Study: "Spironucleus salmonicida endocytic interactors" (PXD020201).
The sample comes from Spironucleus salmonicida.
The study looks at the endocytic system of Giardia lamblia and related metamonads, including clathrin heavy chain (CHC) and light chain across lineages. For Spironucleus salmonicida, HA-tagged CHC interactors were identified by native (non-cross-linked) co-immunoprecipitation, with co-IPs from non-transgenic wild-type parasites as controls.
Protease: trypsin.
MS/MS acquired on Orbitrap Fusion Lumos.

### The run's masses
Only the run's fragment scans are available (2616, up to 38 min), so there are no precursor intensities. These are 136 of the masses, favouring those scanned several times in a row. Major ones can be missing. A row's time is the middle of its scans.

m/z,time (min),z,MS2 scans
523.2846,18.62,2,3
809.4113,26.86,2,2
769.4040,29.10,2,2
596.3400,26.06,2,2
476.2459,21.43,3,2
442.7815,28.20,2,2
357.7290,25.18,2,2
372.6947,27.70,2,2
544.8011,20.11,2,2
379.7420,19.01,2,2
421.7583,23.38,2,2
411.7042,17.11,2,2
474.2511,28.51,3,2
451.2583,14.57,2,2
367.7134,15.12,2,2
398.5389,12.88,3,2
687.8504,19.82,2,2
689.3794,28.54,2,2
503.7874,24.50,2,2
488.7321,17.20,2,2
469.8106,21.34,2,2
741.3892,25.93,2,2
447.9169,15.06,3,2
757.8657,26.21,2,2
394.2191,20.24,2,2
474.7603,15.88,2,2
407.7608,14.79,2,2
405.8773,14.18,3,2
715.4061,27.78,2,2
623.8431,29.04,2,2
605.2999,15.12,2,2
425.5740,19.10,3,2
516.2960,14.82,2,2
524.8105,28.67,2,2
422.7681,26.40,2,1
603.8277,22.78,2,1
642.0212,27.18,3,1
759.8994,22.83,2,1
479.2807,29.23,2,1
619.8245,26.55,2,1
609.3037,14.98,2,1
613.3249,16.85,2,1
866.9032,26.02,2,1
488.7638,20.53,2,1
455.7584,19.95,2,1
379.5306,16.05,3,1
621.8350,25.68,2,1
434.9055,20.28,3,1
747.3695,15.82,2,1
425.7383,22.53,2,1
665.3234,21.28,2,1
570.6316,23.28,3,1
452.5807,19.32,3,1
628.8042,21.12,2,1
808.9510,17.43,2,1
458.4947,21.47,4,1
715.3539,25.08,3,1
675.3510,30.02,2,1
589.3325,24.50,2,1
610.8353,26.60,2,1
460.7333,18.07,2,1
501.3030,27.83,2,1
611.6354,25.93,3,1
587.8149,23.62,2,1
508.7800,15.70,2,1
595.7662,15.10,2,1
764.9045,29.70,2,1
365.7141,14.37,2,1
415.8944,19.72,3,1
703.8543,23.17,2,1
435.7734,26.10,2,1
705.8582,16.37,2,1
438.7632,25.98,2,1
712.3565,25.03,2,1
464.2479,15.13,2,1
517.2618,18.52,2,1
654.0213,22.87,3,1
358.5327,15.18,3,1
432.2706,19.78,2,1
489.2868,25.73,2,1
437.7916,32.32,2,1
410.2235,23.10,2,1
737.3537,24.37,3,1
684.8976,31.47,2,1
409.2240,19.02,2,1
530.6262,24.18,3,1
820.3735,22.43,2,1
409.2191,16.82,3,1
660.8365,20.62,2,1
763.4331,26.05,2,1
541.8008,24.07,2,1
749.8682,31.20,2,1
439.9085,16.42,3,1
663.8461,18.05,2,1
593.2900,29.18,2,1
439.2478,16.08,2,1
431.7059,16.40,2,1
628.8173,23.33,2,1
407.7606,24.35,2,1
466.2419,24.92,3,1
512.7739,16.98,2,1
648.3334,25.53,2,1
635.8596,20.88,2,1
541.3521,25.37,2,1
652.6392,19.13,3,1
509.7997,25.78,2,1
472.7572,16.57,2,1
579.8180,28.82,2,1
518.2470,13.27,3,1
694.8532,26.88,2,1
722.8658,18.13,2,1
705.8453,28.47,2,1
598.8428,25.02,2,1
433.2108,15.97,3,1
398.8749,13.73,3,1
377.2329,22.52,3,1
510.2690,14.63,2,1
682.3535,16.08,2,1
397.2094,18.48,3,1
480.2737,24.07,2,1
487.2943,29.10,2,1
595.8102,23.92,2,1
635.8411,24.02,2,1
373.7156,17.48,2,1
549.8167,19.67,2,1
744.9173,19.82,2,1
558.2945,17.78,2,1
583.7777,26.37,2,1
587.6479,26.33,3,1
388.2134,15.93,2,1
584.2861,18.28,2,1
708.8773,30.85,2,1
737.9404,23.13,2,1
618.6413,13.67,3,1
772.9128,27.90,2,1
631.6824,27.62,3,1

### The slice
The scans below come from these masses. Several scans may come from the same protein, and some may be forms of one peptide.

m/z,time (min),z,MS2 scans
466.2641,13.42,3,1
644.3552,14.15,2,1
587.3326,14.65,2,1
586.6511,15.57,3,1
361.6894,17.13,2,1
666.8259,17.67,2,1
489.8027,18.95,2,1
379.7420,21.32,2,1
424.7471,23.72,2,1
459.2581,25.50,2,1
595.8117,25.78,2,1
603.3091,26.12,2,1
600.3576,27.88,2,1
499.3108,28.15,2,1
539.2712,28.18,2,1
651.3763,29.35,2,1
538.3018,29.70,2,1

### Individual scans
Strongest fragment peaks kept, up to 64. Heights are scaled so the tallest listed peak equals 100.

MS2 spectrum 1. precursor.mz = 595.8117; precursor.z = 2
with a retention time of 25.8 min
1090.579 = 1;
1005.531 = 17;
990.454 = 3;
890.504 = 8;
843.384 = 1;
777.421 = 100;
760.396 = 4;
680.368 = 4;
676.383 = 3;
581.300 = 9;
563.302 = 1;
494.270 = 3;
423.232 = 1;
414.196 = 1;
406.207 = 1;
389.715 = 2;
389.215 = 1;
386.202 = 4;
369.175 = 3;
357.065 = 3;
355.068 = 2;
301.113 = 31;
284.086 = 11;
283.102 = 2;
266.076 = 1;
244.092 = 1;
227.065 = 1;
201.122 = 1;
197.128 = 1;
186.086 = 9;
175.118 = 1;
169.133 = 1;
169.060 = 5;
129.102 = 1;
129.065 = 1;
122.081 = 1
Peptide matches:
1. GQDLPVSAFTR (99%)
Annotated peaks: 777.42 is y7, 301.11 is b3, 1005.53 is y9, 284.09 is b3-NH3, 186.09 is b2, 581.30 is y5, 890.50 is y8, 169.06 is b2-NH3, 680.37 is y6, 386.20 is a4, 760.40 is y7-NH3, 494.27 is y4, 283.10 is b3-H2O, 389.22 is y7²⁺, 197.13 is int. PV, 169.13 is int. PV-CO, 406.21 is y3-NH3, 414.20 is b4, 244.09 is int. QD, 175.12 is y1, 423.23 is y3

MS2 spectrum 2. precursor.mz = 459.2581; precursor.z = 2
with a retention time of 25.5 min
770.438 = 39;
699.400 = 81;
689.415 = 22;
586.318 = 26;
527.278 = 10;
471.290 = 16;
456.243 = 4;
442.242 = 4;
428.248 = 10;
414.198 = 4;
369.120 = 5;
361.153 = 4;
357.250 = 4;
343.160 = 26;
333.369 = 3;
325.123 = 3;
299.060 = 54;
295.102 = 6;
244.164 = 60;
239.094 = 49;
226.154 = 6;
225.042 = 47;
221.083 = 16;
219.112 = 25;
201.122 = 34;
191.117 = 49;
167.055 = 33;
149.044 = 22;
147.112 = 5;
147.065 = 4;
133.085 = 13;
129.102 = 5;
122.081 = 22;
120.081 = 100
Peptide matches:
1. FAIDNLPK (99%)
Annotated peaks: 120.08 is immonium F, 699.40 is y6, 244.16 is y2, 191.12 is a2, 770.44 is y7, 586.32 is y5, 343.16 is int. IDN, 219.11 is b2, 471.29 is y4, 226.15 is y2-H2O, 129.10 is y1-H2O, 147.11 is y1, 456.24 is int. IDNL, 414.20 is int. AIDN, 357.25 is y3

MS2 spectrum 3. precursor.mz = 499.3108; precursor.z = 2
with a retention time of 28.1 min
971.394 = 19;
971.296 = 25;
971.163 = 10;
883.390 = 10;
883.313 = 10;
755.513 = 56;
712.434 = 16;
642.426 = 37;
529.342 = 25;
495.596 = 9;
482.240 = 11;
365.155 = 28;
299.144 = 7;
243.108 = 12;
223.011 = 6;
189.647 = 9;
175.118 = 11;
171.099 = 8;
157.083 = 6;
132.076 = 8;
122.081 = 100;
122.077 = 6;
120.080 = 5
Peptide matches:
1. NQLLLQLR (99%)
Annotated peaks: 755.51 is y6, 642.43 is y5, 529.34 is y4, 243.11 is b2, 175.12 is y1

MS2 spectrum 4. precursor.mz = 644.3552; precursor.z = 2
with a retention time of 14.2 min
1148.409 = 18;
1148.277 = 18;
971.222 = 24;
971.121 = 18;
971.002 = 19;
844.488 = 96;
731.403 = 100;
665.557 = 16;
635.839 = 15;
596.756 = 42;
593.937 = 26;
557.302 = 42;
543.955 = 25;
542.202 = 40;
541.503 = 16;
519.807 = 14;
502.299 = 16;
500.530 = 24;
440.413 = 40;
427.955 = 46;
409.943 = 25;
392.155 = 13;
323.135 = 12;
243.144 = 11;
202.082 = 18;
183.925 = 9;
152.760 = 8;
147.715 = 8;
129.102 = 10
Peptide matches:
1. SNNKITQNQIK (85%)
2. something else (15%)
Annotated peaks: 731.40 is y6, 844.49 is y7, 557.30 is b5, 202.08 is b2, 502.30 is y4, 635.84 is prec-NH3²⁺, 129.10 is y1-H2O

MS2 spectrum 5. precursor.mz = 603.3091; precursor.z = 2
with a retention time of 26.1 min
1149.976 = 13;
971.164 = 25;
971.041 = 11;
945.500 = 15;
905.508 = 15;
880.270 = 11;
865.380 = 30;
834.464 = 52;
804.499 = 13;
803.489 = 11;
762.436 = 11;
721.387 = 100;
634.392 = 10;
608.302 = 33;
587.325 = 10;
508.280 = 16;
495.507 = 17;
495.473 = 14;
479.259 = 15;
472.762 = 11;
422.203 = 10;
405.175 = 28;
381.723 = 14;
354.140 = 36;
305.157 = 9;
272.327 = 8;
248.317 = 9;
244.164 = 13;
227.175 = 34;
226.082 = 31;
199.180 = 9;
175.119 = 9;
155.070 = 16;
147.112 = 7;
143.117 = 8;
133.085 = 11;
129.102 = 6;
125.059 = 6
Peptide matches:
1. ENQILENFAK (95%)
Annotated peaks: 721.39 is y6, 834.46 is y7, 354.14 is b3-H2O, 227.18 is int. IL, 608.30 is y5, 226.08 is b2-H2O, 945.50 is y8-NH3, 479.26 is y4, 472.76 is y8-H2O²⁺, 199.18 is int. IL-CO, 147.11 is y1, 129.10 is y1-H2O

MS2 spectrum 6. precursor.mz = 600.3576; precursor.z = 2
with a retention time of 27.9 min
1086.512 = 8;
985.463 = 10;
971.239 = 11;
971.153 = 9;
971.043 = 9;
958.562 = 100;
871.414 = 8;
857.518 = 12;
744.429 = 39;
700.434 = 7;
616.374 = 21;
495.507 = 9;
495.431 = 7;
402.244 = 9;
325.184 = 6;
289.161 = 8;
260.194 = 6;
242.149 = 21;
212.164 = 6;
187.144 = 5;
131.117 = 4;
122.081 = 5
Peptide matches:
1. IQTIQTLIGGR (99%)
Annotated peaks: 958.56 is y9, 744.43 is y7, 242.15 is b2, 616.37 is y6, 857.52 is y8, 402.24 is y4, 289.16 is y3, 325.18 is b3-H2O

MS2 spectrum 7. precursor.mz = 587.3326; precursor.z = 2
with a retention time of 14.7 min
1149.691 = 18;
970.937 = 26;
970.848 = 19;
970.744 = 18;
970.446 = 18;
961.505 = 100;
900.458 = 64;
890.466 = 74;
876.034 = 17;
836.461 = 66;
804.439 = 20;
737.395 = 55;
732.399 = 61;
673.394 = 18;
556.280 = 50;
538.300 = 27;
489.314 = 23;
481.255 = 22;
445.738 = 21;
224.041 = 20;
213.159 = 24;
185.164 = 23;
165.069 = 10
Peptide matches:
1. VLASAGADKSVR (90%)
Annotated peaks: 961.51 is y10, 890.47 is y9, 732.40 is y7, 213.16 is b2, 185.16 is a2, 489.31 is y4, 481.26 is y10²⁺, 445.74 is y9²⁺

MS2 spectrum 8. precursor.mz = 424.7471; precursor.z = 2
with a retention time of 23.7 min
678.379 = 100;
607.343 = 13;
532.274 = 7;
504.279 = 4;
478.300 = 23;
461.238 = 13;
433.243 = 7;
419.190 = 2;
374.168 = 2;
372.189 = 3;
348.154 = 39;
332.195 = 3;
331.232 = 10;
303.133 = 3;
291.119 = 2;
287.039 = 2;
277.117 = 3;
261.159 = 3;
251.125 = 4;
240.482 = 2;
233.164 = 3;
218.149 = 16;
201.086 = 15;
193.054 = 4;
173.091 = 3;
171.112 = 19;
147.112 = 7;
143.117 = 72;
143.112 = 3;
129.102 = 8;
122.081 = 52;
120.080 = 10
Peptide matches:
1. AVAEFLAK (99%)
Annotated peaks: 678.38 is y6, 143.12 is a2, 348.15 is int. AEF, 478.30 is y4, 171.11 is b2, 218.15 is y2, 201.09 is int. AE, 461.24 is int. AEFL, 607.34 is y5, 120.08 is immonium F, 331.23 is y3, 129.10 is y1-H2O, 147.11 is y1, 332.20 is int. FLA, 261.16 is int. FL, 233.16 is int. FL-CO, 173.09 is int. AE-CO, 277.12 is int. EF

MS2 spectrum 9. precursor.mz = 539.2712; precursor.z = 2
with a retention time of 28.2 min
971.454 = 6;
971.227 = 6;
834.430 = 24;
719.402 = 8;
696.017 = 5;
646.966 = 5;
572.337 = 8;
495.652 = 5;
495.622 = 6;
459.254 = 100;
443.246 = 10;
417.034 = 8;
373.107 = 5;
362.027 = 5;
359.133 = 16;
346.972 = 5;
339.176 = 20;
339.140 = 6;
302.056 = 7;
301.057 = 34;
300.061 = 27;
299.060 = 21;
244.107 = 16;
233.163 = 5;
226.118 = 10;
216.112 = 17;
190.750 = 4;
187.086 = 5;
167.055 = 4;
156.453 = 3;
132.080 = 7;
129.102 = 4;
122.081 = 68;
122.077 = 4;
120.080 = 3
Peptide matches:
1. GWDFIPQSK (99%)
Annotated peaks: 459.25 is y4, 834.43 is y7, 216.11 is a2, 359.13 is b3, 244.11 is b2, 572.34 is y5, 719.40 is y6, 129.10 is y1-H2O, 120.08 is immonium F

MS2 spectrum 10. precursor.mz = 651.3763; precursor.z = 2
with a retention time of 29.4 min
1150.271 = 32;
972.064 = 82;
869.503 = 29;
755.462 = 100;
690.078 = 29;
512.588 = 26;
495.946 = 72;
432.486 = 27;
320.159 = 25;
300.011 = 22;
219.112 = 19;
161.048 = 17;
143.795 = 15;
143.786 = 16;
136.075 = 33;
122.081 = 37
Peptide matches:
1. VGYLNPIIVDAK (90%)
Annotated peaks: 755.46 is y7, 136.08 is immonium Y, 869.50 is y8, 320.16 is b3

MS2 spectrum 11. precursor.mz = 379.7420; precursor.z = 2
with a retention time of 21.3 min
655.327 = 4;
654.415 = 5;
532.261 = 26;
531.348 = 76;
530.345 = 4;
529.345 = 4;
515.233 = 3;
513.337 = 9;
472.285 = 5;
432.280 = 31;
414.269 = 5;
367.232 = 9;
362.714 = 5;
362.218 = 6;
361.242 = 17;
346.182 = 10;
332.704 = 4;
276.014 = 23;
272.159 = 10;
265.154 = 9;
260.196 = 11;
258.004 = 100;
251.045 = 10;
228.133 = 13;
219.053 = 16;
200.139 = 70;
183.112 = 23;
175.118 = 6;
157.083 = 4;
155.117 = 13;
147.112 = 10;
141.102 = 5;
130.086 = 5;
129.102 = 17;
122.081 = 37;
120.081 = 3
Peptide matches:
1. NIVATLK (90%)
Annotated peaks: 531.35 is y5, 200.14 is a2, 432.28 is y4, 129.10 is y1-H2O, 361.24 is y3, 228.13 is b2, 260.20 is y2, 147.11 is y1, 272.16 is int. VAT, 513.34 is y5-H2O, 130.09 is y1-NH3, 414.27 is y4-H2O

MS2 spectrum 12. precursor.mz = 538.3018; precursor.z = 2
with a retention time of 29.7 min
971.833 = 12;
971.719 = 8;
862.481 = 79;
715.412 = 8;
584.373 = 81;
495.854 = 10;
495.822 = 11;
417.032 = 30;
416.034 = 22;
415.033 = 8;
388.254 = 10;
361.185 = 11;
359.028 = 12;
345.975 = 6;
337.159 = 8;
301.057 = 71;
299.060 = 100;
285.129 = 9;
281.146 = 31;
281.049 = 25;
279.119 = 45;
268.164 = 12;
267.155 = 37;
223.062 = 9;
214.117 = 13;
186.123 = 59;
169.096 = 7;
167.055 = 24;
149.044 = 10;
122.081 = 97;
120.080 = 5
Peptide matches:
1. NVFMPVALGK (90%)
Annotated peaks: 584.37 is y6, 862.48 is y8, 186.12 is a2, 214.12 is b2, 268.16 is int. PVA, 361.19 is b3, 388.25 is y4, 715.41 is y7, 120.08 is immonium F

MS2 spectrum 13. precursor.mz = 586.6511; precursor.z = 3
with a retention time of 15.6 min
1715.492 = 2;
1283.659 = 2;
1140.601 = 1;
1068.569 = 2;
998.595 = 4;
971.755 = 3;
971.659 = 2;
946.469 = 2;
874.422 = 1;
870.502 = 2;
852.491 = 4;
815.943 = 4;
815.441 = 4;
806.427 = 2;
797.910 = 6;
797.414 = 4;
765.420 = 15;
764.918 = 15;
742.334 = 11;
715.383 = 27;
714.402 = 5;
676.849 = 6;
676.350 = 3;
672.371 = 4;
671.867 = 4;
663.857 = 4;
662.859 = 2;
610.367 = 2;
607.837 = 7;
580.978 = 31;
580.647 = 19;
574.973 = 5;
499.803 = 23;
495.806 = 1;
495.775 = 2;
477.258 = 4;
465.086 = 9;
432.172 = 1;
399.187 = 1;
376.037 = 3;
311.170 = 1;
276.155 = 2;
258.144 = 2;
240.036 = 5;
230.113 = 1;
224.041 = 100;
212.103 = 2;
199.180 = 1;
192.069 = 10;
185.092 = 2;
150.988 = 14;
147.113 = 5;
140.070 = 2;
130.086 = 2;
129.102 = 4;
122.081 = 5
Peptide matches:
1. QTVSQTDKRPVELEK (99%)
Annotated peaks: 580.98 is prec-NH3³⁺, 715.38 is y12²⁺, 499.80 is y8²⁺, 580.65 is prec-H2O³⁺, 765.42 is y13²⁺+i, 764.92 is y13²⁺, 742.33 is b7-H2O, 607.84 is y10²⁺, 676.85 is b12-NH3²⁺, 797.91 is b14-NH3²⁺, 147.11 is y1, 714.40 is y6, 797.41 is b14-H2O²⁺, 672.37 is y11²⁺+i, 671.87 is y11²⁺, 129.10 is y1-H2O, 852.49 is y7-H2O, 815.94 is y14²⁺+i, 998.60 is y8, 477.26 is y12³⁺, 815.44 is y14²⁺, 676.35 is b12-H2O²⁺, 212.10 is b2-H2O, 130.09 is y1-NH3, 258.14 is y2-H2O, 276.16 is y2, 870.50 is y7, 662.86 is y11-H2O²⁺, 399.19 is b4-NH3, 230.11 is b2, 311.17 is b3-H2O, 432.17 is int. SQTD

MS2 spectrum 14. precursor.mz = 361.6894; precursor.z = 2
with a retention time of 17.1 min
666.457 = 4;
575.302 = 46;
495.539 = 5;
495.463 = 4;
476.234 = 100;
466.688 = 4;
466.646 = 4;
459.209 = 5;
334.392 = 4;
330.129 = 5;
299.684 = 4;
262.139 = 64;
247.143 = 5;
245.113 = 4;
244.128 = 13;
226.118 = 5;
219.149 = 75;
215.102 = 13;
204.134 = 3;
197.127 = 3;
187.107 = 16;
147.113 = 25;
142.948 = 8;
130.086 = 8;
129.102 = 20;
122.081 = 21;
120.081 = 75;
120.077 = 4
Peptide matches: no confident match

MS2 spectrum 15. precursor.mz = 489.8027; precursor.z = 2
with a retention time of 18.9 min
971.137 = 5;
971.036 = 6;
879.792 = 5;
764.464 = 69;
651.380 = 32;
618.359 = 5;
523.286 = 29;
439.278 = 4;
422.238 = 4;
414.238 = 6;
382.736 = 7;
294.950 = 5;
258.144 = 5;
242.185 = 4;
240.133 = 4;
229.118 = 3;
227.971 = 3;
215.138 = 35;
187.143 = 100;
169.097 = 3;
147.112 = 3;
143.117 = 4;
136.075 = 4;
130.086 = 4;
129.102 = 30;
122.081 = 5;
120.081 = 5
Peptide matches:
1. TIIKTFQK (99%)
Annotated peaks: 187.14 is a2, 764.46 is y6, 215.14 is b2, 651.38 is y5, 129.10 is y1-H2O, 523.29 is y4, 382.74 is y6²⁺, 258.14 is y2-NH3, 120.08 is immonium F, 242.19 is int. IK, 130.09 is y1-NH3, 439.28 is y7²⁺, 422.24 is y3, 147.11 is y1

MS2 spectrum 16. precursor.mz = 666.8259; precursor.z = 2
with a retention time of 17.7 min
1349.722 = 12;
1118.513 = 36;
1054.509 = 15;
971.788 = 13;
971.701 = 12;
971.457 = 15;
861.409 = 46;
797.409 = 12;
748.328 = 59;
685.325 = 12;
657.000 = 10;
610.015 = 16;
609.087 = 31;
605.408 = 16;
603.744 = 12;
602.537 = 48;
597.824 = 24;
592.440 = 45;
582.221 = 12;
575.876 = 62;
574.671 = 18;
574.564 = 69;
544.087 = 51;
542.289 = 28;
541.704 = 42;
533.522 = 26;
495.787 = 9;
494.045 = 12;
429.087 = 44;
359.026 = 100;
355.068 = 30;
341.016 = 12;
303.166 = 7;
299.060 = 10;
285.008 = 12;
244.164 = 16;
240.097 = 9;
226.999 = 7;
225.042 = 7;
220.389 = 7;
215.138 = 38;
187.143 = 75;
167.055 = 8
Peptide matches:
1. TIEQLNENM(+15.99)PK (90%)
Annotated peaks: 187.14 is a2, 748.33 is y6, 861.41 is y7, 215.14 is b2, 1118.51 is y9, 244.16 is y2, 971.46 is y8-H2O, 1054.51 is y9-CH4SO, 797.41 is y7-CH4SO

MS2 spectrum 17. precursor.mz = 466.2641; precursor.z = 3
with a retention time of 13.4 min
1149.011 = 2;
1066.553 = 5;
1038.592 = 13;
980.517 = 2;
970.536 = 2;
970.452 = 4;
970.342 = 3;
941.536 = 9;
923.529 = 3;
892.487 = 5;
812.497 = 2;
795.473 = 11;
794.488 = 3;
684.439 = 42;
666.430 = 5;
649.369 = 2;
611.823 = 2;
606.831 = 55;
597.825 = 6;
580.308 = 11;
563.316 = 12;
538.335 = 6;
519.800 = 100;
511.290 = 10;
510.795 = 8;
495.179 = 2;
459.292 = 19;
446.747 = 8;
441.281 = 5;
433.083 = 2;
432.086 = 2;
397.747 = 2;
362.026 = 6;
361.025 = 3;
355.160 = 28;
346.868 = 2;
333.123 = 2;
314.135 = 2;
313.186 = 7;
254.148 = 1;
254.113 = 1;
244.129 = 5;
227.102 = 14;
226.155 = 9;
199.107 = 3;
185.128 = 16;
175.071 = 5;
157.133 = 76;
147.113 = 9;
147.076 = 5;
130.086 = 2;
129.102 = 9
Peptide matches:
1. AISSPEQPKPSKK (99%)
Annotated peaks: 519.80 is y9²⁺, 157.13 is a2, 606.83 is y11²⁺, 684.44 is y6, 355.16 is int. PEQ, 459.29 is y4, 185.13 is b2, 227.10 is int. PE, 1038.59 is y9, 563.32 is y10²⁺, 580.31 is int. PEQPK, 795.47 is y7-NH3, 511.29 is y9-NH3²⁺, 226.16 is int. PK, 147.11 is y1, 941.54 is y8, 129.10 is y1-H2O, 510.80 is y9-H2O²⁺, 313.19 is int. KPS, 597.83 is y11-H2O²⁺, 538.34 is int. PKPSK, 441.28 is y4-H2O, 147.08 is int. SS-CO, 666.43 is y6-H2O, 175.07 is int. SS, 923.53 is y8-H2O, 199.11 is int. PE-CO, 794.49 is y7-H2O, 812.50 is y7, 130.09 is y1-NH3, 314.14 is int. SPE, 397.75 is y7-H2O²⁺, 254.15 is b3-H2O

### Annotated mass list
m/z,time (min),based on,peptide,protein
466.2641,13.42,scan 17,AISSPEQPKPSKK,Ankyrin repeat-containing protein (V6LP50)
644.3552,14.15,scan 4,SNNKITQNQIK,Ankyrin repeat-containing protein (V6LP50)
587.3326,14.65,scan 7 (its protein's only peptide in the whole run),VLASAGADKSVR,Sperm-associated WD-repeat protein (V6LA71) (rests on one peptide)
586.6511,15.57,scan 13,QTVSQTDKRPVELEK,Ankyrin repeat-containing protein (V6LP50)
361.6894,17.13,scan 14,unknown,-
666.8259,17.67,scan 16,TIEQLNENM(+15.99)PK,Pyruvate-flavodoxin oxidoreductase 3 (K7REL0)
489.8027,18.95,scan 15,TIIKTFQK,Pyruvate-flavodoxin oxidoreductase 3 (K7REL0)
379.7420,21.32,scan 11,NIVATLK,Ankyrin repeat-containing protein (V6LP50)
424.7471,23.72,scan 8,AVAEFLAK,Pyruvate-flavodoxin oxidoreductase 3 (K7REL0)
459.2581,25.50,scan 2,FAIDNLPK,Ankyrin repeat-containing protein (V6LN80)
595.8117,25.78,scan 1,GQDLPVSAFTR,Pyruvate-flavodoxin oxidoreductase 3 (K7REL0)
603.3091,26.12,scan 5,ENQILENFAK,Ankyrin repeat-containing protein (V6LP50)
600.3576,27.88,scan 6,IQTIQTLIGGR,Pyruvate-flavodoxin oxidoreductase 3 (K7REL0)
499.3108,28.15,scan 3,NQLLLQLR,Ankyrin repeat-containing protein (V6LN80)
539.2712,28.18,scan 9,GWDFIPQSK,Ankyrin repeat-containing protein (V6LP50)
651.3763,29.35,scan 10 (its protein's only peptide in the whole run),VGYLNPIIVDAK,Uncharacterized protein (A0A9P8S1V9) (rests on one peptide)
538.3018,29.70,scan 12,NVFMPVALGK,Pyruvate-flavodoxin oxidoreductase 3 (K7REL0)

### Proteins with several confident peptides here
- Scans 1, 6, 8, 12, 15 and 16: 6 peptides of Pyruvate-flavodoxin oxidoreductase 3 (SS50377_15961, K7REL0). These scans cover residues 350-360, 518-528, 586-593, 654-674 and 1138-1145 of its 1185 residues.
- Scans 2 and 3: 2 peptides of Ankyrin repeat-containing protein (SS50377_14250, V6LN80). These scans cover residues 203-210 and 604-611 of its 623 residues.
- Scans 4, 5, 9, 11, 13 and 17: 6 peptides of Ankyrin repeat-containing protein (SS50377_17810, V6LP50). These scans cover residues 360-368, 483-489, 533-543, 572-584, 588-602 and 682-691 of its 713 residues.